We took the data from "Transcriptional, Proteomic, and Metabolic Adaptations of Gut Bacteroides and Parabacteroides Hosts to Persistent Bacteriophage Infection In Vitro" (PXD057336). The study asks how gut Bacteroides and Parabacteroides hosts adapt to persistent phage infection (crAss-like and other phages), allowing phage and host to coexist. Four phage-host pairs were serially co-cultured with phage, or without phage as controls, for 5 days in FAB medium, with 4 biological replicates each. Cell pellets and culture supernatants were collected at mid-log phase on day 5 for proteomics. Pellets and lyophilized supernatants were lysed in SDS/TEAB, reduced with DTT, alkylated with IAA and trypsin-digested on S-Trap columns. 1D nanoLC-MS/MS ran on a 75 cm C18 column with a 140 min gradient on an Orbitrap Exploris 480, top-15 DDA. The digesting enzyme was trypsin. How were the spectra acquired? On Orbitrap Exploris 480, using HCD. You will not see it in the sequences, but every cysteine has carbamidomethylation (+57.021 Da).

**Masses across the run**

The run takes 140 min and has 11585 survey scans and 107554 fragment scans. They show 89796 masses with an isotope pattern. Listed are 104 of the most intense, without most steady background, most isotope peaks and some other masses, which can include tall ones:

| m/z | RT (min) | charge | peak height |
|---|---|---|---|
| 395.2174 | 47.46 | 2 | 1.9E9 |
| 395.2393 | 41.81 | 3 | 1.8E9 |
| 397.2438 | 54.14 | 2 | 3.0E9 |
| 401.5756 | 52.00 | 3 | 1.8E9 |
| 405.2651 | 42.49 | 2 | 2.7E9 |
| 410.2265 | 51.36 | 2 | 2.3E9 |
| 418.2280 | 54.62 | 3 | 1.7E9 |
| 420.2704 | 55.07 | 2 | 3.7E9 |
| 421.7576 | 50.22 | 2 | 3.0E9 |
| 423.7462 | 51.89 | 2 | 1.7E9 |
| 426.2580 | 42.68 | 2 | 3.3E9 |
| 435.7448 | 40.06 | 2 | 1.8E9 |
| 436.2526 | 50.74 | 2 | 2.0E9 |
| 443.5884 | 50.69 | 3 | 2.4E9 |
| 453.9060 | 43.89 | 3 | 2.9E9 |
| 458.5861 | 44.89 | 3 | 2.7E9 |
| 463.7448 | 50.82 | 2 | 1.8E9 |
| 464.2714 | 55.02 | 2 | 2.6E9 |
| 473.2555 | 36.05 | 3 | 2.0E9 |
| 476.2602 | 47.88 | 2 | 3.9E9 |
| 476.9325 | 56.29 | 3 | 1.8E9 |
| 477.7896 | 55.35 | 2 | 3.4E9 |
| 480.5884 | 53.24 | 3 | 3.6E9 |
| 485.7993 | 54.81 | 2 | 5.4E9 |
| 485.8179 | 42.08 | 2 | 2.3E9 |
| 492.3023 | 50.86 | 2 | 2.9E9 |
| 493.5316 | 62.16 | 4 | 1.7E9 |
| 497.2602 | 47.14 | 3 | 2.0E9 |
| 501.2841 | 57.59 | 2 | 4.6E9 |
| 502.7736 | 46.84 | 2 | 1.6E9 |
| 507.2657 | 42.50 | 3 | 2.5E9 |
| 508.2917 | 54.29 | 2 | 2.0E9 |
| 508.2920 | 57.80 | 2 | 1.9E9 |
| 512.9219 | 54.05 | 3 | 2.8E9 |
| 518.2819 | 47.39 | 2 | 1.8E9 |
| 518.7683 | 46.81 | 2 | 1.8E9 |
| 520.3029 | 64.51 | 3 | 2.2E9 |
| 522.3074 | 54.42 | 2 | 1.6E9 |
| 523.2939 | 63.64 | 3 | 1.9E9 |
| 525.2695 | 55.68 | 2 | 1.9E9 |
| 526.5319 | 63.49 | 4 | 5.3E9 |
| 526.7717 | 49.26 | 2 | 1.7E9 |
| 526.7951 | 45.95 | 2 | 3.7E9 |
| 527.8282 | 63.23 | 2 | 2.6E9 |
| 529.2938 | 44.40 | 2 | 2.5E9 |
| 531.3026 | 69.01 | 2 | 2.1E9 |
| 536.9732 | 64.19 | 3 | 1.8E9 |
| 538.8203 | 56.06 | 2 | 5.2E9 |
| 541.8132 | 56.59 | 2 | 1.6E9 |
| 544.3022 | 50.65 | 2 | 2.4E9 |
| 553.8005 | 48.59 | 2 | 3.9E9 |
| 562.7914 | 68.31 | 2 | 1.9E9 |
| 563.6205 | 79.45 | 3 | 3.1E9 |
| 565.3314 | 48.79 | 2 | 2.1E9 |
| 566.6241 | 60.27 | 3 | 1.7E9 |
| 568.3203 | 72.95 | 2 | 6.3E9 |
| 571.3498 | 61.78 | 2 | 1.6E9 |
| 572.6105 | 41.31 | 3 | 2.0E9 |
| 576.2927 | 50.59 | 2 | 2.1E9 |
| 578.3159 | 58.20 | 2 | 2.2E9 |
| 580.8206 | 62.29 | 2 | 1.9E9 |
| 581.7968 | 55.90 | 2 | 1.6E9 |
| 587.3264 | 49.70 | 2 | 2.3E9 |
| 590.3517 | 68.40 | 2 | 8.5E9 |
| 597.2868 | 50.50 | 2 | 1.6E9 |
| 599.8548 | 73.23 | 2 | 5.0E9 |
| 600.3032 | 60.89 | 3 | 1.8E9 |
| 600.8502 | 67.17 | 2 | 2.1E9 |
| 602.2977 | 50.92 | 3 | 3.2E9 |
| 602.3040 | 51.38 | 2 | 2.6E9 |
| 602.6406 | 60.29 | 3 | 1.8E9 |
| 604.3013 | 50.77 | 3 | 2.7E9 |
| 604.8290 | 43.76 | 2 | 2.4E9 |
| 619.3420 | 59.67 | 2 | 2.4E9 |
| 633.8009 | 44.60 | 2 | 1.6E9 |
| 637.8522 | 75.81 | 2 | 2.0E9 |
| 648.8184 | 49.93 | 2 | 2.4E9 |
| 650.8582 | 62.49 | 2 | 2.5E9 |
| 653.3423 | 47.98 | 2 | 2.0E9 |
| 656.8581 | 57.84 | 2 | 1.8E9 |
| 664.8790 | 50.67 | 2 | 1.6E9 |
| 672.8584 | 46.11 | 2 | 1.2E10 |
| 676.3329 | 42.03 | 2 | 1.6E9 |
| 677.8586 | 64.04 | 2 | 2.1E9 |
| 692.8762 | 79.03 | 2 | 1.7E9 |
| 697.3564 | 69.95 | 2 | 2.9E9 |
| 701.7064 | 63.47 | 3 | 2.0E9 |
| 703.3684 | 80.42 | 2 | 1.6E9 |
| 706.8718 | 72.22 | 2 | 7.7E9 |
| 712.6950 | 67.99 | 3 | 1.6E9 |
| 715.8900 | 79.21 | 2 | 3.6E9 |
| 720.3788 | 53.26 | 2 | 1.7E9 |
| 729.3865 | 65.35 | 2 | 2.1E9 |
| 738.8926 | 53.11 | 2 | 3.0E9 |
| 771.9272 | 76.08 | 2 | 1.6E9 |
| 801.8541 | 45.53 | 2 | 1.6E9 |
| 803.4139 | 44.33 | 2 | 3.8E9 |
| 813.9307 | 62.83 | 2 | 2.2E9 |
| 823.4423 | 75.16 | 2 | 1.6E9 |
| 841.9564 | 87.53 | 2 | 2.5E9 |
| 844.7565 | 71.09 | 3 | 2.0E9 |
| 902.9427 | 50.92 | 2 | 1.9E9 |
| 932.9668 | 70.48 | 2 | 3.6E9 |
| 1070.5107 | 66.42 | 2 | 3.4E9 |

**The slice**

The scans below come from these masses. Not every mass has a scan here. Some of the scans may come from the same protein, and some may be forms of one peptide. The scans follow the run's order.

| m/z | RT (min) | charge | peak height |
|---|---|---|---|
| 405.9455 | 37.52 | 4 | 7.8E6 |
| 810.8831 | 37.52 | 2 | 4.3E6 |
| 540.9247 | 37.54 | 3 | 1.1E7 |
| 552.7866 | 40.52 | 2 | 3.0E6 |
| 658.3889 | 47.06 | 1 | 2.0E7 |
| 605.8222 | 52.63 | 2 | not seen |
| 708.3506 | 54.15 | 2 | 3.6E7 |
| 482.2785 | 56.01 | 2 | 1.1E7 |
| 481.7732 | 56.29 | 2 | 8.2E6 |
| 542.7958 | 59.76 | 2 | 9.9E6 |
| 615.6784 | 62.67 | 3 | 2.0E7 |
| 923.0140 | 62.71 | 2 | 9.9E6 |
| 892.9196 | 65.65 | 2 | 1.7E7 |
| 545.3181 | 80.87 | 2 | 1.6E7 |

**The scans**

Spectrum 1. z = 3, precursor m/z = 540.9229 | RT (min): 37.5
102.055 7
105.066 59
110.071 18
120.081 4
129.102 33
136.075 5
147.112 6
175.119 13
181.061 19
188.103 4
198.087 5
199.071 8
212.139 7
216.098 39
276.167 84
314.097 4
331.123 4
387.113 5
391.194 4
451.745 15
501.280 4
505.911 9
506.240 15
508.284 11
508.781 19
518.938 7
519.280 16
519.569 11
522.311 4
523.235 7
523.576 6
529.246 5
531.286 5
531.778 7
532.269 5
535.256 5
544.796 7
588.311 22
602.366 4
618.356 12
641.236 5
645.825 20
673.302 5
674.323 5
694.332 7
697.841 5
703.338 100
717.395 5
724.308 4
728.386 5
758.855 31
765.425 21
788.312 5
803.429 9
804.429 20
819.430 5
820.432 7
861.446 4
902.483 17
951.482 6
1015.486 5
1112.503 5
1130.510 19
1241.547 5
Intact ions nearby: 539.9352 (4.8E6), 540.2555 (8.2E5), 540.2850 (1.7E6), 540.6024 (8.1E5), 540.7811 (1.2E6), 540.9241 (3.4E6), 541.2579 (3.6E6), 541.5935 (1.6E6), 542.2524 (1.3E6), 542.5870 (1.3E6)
Matched peaks: 110.071 immonium H, 120.081 immonium F, 175.119 y1, 188.103 a2, 198.087 b2-H2O, 199.071 b2-NH3, 216.098 b2, 276.167 y2, 314.097 b3-NH3, 331.123 b3, 391.194 y3, 451.745 y7++, 501.280 y8++, 544.796 y9++, 588.311 y10++, 618.356 y5, 645.825 y11++, 673.302 b12++, 694.332 y12-H2O++, 703.338 y12++, 758.855 y13-NH3++, 765.425 y6, 902.483 y7
Leading candidate: SQDDSSVHFVKDTR [99%]
Protein: Uncharacterized protein (DWX27_16305, A0AAQ0RS18, Bacteroides intestinalis)

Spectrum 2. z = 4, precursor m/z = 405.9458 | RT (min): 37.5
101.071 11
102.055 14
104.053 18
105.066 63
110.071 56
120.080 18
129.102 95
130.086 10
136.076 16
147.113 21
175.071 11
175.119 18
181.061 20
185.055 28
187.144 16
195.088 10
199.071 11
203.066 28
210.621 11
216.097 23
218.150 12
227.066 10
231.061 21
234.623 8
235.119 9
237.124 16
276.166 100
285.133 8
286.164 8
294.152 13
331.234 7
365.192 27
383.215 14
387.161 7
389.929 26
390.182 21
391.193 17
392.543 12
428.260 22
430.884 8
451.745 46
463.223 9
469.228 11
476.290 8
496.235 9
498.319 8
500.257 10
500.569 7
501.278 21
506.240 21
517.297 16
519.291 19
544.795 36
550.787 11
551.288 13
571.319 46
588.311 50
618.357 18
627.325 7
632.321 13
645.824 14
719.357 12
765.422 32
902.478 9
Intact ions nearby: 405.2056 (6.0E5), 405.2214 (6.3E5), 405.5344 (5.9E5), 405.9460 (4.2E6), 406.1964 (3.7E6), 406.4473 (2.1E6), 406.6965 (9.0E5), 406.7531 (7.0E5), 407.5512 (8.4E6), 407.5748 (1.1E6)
The same neutral mass as scan 1, at another charge and at about the same time. Shared peaks include scan 1's y5, y6, y7, y7++, y8++, y9++, y10++ and y11++.
Matched peaks: 101.071 immonium Q, 110.071 immonium H, 120.080 immonium F, 175.071 int SS, 175.119 y1, 185.055 int DS-H2O, 199.071 b2-NH3, 203.066 int DS, 216.097 b2, 231.061 int DD, 276.166 y2, 285.133 int HF, 383.215 y6++, 391.193 y3, 392.543 y10+++, 430.884 y11+++, 451.745 y7++, 469.228 y12+++, 501.278 y8++, 519.291 y4, 544.795 y9++, 588.311 y10++, 618.357 y5, 645.824 y11++, 765.422 y6, 902.478 y7
Leading candidate: SQDDSSVHFVKDTR [99%]
Protein: Uncharacterized protein (DWX27_16305, A0AAQ0RS18, Bacteroides intestinalis)
Apparently also in the isolation window: GHVAMSDGEIAK [z=3] - 147.113 y1, 195.088 b2, 218.150 y2, 331.234 y3, 365.192 b4, 496.235 b5, 517.297 y5, 632.321 y6, 719.357 y7

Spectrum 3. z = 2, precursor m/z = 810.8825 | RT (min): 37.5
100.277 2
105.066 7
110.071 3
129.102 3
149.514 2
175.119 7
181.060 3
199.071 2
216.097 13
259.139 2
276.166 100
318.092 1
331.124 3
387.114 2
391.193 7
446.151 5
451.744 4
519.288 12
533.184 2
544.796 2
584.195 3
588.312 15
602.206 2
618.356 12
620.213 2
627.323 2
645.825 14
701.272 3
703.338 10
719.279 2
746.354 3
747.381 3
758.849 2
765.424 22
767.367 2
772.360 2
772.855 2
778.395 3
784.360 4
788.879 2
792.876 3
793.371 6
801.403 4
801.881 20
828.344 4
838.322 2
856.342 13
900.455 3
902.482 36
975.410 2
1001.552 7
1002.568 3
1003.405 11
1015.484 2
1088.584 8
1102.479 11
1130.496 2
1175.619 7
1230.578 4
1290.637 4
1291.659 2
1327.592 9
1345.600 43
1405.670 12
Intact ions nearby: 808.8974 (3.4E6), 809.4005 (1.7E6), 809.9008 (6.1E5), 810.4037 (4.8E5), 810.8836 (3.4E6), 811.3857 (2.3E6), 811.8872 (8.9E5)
The same neutral mass as scan 1, at another charge and at about the same time. The peaks in common include that scan's y5, y6, y7, y7++, y9++, y10++, y11++ and y12++.
Matched peaks: 110.071 immonium H, 175.119 y1, 199.071 b2-NH3, 216.097 b2, 259.139 y2-NH3, 276.166 y2, 318.092 int DDS, 331.124 b3, 391.193 y3, 446.151 b4, 451.744 y7++, 519.288 y4, 533.184 b5, 544.796 y9++, 588.312 y10++, 602.206 b6-H2O, 618.356 y5, 620.213 b6, 645.825 y11++, 701.272 b7-H2O, 703.338 y12++, 719.279 b7, 758.849 y13-NH3++, 765.424 y6, 767.367 y13++, 801.881 p-H2O++, 828.344 a8, 856.342 b8, 902.482 y7, 975.410 a9, 1001.552 y8, 1003.405 b9, 1088.584 y9, 1102.479 b10, 1175.619 y10, 1230.578 b11, 1290.637 y11, 1327.592 b12-H2O, 1345.600 b12, 1405.670 y12
Leading candidate: SQDDSSVHFVKDTR [99%]
Protein: Uncharacterized protein (DWX27_16305, A0AAQ0RS18, Bacteroides intestinalis)

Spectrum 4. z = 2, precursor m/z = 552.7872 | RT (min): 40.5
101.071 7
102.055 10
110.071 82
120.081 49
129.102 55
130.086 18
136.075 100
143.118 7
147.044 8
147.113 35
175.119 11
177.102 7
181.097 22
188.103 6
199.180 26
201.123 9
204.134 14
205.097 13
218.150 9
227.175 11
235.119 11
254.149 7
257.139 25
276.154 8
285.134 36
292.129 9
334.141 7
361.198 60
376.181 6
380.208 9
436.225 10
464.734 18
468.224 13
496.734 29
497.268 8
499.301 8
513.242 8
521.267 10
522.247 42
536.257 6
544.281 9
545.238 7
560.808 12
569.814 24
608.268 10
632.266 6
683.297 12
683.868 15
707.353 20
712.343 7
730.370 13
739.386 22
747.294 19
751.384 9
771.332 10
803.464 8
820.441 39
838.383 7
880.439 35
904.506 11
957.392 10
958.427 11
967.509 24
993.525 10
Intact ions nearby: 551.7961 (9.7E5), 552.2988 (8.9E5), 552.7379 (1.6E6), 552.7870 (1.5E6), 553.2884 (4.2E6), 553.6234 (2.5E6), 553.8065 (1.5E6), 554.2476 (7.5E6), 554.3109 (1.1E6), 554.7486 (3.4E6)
Matched peaks: 102.055 immonium E, 110.071 immonium H, 120.081 immonium F, 129.102 y1-H2O, 130.086 y1-NH3, 147.113 y1, 257.139 a2, 276.154 y2, 285.134 b2, 380.208 b3-H2O, 707.353 y7, 712.343 b7-H2O, 820.441 y8, 967.509 y9
Leading candidate: HFLGSTSVEK [99%]
Protein: 6-bladed beta-propeller (BILFYP9_01503, A0A6N2TDU9, Bacteroides intestinalis)

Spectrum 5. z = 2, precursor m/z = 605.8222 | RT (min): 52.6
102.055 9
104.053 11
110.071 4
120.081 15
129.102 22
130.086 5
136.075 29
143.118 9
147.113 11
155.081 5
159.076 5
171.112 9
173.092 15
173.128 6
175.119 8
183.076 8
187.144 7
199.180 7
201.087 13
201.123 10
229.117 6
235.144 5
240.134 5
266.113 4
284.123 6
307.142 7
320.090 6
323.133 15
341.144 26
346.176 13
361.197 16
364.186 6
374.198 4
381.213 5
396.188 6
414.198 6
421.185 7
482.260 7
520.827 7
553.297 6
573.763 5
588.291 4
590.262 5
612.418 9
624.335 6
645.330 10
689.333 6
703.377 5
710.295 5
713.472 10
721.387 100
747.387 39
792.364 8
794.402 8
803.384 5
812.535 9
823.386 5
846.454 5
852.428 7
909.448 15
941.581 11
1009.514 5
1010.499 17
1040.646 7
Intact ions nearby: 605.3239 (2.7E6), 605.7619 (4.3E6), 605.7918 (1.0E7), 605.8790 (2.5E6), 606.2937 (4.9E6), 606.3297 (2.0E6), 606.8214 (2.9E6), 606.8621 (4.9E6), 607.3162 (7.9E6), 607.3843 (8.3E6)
Matched peaks: 102.055 immonium E, 129.102 y1-H2O, 130.086 y1-NH3, 136.075 immonium Y, 147.113 y1, 173.128 a2, 201.123 b2, 346.176 b3-H2O, 364.186 b3, 374.198 y7++, 747.387 y7, 846.454 y8, 1009.514 y9
Leading candidate: LSYVPVTSSEK via the M+1 peak [75%]
Protein: Peptidase M16 inactive domain protein (BILFYP9_01845, A0A6N2U8J3, Bacteroides intestinalis), if the peptide is right

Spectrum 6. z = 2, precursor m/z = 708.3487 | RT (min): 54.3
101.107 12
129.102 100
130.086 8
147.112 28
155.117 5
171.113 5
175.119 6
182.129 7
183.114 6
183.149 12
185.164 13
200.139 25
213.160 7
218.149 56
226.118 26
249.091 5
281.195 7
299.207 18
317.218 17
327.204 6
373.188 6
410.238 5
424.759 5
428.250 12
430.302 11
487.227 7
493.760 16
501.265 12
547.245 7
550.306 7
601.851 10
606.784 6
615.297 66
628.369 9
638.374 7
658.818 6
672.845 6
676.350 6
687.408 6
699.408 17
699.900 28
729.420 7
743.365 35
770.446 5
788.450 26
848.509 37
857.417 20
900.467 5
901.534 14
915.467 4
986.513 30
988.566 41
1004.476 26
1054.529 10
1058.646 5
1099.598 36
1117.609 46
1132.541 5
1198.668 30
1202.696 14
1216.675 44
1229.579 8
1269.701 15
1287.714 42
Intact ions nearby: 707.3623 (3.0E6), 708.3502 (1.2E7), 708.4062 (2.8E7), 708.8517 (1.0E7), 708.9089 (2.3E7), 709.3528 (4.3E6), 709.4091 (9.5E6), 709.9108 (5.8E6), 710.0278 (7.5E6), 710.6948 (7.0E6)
Matched peaks: 175.119 y1, 547.245 y5, 606.784 y11-NH3++, 615.297 y11++, 658.818 y12++, 743.365 y7, 857.417 y8, 1004.476 y9, 1132.541 y10, 1229.579 y11
Leading candidate: VSPQFNPVGGEER [99%]
Protein: Uncharacterized protein (DWX27_16305, A0AAQ0RS18, Bacteroides intestinalis)
Apparently also in the isolation window: KAVESLTQELVAK [z=2] - 147.112 y1, 200.139 b2, 218.149 y2, 299.207 b3, 317.218 y3, 428.250 b4, 430.302 y4, 628.369 b6, 788.450 y7, 901.534 y8, 986.513 b9, 988.566 y9, 1099.598 b10, 1117.609 y10, 1198.668 b11, 1216.675 y11, 1269.701 b12, 1287.714 y12

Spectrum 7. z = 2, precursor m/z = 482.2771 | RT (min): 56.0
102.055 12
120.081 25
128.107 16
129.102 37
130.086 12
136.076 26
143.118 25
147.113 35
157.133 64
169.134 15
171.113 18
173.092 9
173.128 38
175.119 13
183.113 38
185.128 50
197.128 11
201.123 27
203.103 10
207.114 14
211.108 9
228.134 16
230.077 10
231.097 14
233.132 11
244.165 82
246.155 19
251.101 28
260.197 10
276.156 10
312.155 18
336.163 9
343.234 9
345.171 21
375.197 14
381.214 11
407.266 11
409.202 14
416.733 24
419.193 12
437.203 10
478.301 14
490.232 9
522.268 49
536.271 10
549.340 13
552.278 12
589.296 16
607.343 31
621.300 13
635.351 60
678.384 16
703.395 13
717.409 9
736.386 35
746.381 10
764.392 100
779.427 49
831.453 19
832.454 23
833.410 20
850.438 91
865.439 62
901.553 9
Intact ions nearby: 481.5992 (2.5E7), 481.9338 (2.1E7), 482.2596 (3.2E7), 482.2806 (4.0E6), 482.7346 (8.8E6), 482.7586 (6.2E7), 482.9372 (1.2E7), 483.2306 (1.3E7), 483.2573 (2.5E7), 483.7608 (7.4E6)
Matched peaks: -
Leading candidate: no peptide assigned
Several fragments fit a peptide of similar m/z: VTELFEAR [z=2] - 175.119 y1, 201.123 b2, 246.155 y2, 375.197 y3, 522.268 y4, 635.351 y5, 764.392 y6, 865.439 y7

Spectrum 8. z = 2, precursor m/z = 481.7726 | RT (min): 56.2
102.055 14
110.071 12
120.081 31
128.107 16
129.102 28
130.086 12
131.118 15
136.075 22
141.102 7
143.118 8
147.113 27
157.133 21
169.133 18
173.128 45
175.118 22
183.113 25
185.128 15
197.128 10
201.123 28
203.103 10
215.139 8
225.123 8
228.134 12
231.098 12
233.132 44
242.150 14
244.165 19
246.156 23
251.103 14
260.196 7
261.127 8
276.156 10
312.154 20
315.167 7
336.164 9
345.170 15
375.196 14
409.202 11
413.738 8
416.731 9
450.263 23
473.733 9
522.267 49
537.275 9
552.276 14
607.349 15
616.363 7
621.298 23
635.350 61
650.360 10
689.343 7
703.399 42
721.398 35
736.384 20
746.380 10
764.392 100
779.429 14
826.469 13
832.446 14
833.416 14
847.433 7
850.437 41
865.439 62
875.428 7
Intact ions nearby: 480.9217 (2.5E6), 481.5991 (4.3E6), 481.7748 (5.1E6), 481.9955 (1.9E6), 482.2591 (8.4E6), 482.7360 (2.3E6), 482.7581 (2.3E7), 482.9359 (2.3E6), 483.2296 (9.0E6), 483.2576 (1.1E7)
Matched peaks: 120.081 immonium F, 175.118 y1, 225.123 b2-NH3, 242.150 b2, 537.275 y4, 650.360 y5, 721.398 y6
Leading candidate: LQALFTNR [70%]
Protein: Peptidase M16 inactive domain protein (BILFYP9_01845, A0A6N2U8J3, Bacteroides intestinalis), if the peptide is right
Apparently also in the isolation window: VTELFEAR [z=2] - 201.123 b2, 246.156 y2, 375.196 y3, 522.267 y4, 635.350 y5, 764.392 y6, 865.439 y7

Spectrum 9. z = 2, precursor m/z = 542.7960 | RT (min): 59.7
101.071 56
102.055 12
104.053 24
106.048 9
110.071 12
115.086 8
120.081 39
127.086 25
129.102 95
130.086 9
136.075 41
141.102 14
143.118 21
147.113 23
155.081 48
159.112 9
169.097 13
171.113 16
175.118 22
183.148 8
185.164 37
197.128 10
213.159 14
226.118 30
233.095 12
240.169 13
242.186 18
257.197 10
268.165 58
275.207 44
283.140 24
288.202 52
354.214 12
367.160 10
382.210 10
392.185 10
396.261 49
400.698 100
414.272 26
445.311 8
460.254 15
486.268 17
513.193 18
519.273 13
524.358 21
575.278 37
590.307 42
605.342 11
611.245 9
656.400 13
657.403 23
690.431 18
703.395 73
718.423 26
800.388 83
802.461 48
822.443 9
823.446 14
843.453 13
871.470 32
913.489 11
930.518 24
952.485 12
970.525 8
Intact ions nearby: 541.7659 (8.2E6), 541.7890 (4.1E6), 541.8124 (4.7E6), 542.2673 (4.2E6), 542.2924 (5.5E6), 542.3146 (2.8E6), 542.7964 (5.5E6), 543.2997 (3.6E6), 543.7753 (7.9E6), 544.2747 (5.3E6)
Matched peaks: 101.071 immonium Q, 104.053 immonium M, 127.086 a2, 155.081 b2, 175.118 y1, 283.140 b3, 354.214 a4, 382.210 b4, 519.273 y4, 590.307 y5, 703.395 y6, 802.461 y7, 913.489 y8-NH3, 930.518 y8
Leading candidate: GPQVLANVMR [90%]
Protein: Polysaccharide deacetylase (HMPREF2531_01981, A0A139LIZ7, Bacteroides intestinalis)

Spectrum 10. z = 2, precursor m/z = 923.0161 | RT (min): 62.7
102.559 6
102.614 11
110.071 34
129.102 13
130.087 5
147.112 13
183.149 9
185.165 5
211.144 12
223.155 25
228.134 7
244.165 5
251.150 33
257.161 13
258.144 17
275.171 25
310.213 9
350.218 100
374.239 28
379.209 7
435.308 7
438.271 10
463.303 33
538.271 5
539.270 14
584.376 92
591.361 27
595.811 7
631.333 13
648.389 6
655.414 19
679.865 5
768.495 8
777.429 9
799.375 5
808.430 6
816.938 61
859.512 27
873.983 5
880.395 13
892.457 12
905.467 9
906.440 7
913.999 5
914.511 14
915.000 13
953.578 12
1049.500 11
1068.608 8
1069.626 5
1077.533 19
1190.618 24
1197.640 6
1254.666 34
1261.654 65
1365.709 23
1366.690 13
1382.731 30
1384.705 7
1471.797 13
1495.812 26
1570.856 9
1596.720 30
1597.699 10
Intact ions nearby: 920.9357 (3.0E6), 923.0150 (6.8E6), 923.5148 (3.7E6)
Matched peaks: 110.071 immonium H, 129.102 y1-H2O, 130.087 y1-NH3, 147.112 y1, 183.149 int PI-CO, 185.165 a2, 211.144 int PI, 223.155 int IH-CO, 228.134 int VQ, 251.150 int IH, 257.161 y2-H2O, 258.144 y2-NH3, 275.171 y2, 310.213 int PIV, 350.218 b3, 374.239 y3, 379.209 int HIQ, 435.308 a4, 438.271 int PIVQ, 463.303 b4, 539.270 b10++, 584.376 y5, 591.361 b5, 595.811 b11++, 631.333 b12++, 648.389 b6, 655.414 y6, 679.865 b13++, 768.495 y7, 777.429 b7, 808.430 y15-NH3++, 816.938 y15++, 892.457 b8, 913.999 p-H2O++, 914.511 p-NH3++, 953.578 y9, 1068.608 y10, 1077.533 b10, 1190.618 b11, 1197.640 y11, 1254.666 y12, 1261.654 b12, 1365.709 y13-NH3, 1382.731 y13, 1471.797 b14, 1495.812 y14, 1570.856 b15
Leading candidate: VIHIQGEDGQLAPIVQK [99%]
Protein: Uncharacterized protein (DWX27_16305, A0AAQ0RS18, Bacteroides intestinalis)

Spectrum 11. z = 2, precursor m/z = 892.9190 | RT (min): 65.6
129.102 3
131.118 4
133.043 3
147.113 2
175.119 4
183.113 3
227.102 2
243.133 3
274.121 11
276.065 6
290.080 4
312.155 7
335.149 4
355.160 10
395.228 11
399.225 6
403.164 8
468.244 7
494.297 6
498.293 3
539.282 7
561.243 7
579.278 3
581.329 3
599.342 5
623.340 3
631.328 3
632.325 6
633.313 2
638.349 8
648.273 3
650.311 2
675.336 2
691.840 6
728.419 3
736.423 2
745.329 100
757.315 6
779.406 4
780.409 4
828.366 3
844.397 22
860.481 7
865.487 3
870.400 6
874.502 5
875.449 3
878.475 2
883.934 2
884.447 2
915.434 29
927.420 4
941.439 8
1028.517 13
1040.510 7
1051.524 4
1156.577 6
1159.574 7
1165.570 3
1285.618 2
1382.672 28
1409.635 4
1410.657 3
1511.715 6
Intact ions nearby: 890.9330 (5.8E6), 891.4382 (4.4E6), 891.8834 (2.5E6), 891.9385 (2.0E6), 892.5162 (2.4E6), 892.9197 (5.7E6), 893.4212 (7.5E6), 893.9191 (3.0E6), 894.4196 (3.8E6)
Matched peaks: 133.043 immonium C(cam), 175.119 y1, 227.102 int EP, 274.121 b2, 290.080 int CE, 335.149 y2, 355.160 int PEQ, 403.164 b3, 468.244 int PEQL, 539.282 int PEQLA, 561.243 y4, 638.349 int PEQLAV, 648.273 y5, 691.840 y12++, 745.329 y6, 757.315 b6, 844.397 y7, 870.400 b7, 915.434 y8, 941.439 b8, 1028.517 y9, 1040.510 b9, 1156.577 y10, 1285.618 y11, 1382.672 y12, 1511.715 y13
Leading candidate: ICEPEQLAVPSPECR [99%]
Protein: Peptidase M16 inactive domain protein (BILFYP9_01845, A0A6N2U8J3, Bacteroides intestinalis)

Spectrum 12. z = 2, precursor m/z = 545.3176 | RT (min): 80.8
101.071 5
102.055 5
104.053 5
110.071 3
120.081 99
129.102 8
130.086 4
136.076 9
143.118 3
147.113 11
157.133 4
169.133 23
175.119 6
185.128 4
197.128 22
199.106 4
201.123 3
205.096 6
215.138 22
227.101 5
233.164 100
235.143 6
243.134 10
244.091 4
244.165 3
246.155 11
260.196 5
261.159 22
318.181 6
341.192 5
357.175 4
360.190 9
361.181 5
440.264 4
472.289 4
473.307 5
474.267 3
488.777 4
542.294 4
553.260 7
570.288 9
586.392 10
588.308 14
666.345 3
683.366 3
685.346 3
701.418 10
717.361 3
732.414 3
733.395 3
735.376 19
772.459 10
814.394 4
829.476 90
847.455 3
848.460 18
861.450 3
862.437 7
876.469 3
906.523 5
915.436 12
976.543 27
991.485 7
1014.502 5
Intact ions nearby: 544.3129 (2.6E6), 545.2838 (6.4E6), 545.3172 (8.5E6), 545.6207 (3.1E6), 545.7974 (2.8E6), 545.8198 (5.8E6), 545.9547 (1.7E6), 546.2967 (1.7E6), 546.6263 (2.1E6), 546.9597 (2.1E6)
Matched peaks: 120.081 immonium F, 129.102 y1-H2O, 130.086 y1-NH3, 147.113 y1, 205.096 int FG, 233.164 a2, 244.091 int GAD, 260.196 y2, 261.159 b2, 318.181 b3, 357.175 int GADL, 473.307 y4, 488.777 y9++, 586.392 y5, 701.418 y6, 772.459 y7, 829.476 y8, 976.543 y9
Leading candidate: LFGADLNVIK [99%]
Protein: Uncharacterized protein (DWX27_16305, A0AAQ0RS18, Bacteroides intestinalis)
Apparently also in the isolation window: EILFNIDAR [z=2] - 175.119 y1, 243.134 b2, 246.155 y2, 361.181 y3, 474.267 y4, 588.308 y5, 735.376 y6, 848.460 y7

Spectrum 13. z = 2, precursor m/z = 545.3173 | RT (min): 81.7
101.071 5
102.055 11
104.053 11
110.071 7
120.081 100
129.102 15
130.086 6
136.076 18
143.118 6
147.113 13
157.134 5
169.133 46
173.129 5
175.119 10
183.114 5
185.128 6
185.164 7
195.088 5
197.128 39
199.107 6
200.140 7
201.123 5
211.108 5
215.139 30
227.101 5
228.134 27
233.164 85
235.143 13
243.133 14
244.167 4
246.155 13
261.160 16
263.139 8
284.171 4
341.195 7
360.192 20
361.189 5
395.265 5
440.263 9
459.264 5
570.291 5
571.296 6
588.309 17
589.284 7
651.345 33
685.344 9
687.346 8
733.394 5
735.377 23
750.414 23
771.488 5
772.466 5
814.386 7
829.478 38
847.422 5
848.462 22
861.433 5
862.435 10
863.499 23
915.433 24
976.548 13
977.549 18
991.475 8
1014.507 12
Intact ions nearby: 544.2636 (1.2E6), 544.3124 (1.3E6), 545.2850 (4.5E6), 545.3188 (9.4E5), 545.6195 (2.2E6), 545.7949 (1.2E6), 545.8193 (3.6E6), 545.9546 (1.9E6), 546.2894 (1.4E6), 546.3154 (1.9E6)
The same precursor as scan 12. The peaks in common include scan 12's b2, y1, y8 and y9.
Matched peaks: 120.081 immonium F, 129.102 y1-H2O, 130.086 y1-NH3, 147.113 y1, 233.164 a2, 261.160 b2, 829.478 y8, 976.548 y9
Leading candidate: LFGADLNVIK [90%]
Protein: Uncharacterized protein (DWX27_16305, A0AAQ0RS18, Bacteroides intestinalis)
Apparently also in the isolation window: FIPVYVTENMVGHK [z=3] - 284.171 y2, 341.195 y3, 440.263 y4, 685.344 y6, 814.386 y7, 915.433 y8, 1014.507 y9

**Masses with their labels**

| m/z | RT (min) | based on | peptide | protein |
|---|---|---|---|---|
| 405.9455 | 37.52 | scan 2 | SQDDSSVHFVKDTR | Uncharacterized protein (A0AAQ0RS18) |
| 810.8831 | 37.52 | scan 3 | SQDDSSVHFVKDTR | Uncharacterized protein (A0AAQ0RS18) |
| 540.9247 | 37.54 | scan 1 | SQDDSSVHFVKDTR | Uncharacterized protein (A0AAQ0RS18) |
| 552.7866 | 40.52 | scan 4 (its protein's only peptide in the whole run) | HFLGSTSVEK | 6-bladed beta-propeller (A0A6N2TDU9) (rests on one peptide) |
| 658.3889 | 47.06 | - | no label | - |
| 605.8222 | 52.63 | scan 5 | LSYVPVTSSEK via the M+1 peak (uncertain) | Peptidase M16 inactive domain protein (A0A6N2U8J3), if the peptide is right |
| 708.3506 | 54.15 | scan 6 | VSPQFNPVGGEER | Uncharacterized protein (A0AAQ0RS18) |
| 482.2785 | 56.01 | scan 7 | no label | - |
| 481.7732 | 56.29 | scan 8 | LQALFTNR (uncertain) | Peptidase M16 inactive domain protein (A0A6N2U8J3), if the peptide is right |
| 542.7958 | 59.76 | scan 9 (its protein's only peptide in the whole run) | GPQVLANVMR | Polysaccharide deacetylase (A0A139LIZ7) (rests on one peptide) |
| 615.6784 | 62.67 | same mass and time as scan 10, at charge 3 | VIHIQGEDGQLAPIVQK | Uncharacterized protein (A0AAQ0RS18) |
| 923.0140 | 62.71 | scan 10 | VIHIQGEDGQLAPIVQK | Uncharacterized protein (A0AAQ0RS18) |
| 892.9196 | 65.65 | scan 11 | ICEPEQLAVPSPECR | Peptidase M16 inactive domain protein (A0A6N2U8J3) |
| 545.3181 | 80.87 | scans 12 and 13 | LFGADLNVIK | Uncharacterized protein (A0AAQ0RS18) |

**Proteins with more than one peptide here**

- Scans 1, 2, 3, 6, 10, 12 and 13: 4 peptides of Uncharacterized protein (DWX27_16305, A0AAQ0RS18, Bacteroides intestinalis). These scans cover residues 95-107, 147-160 and 377-403 of its 407 residues.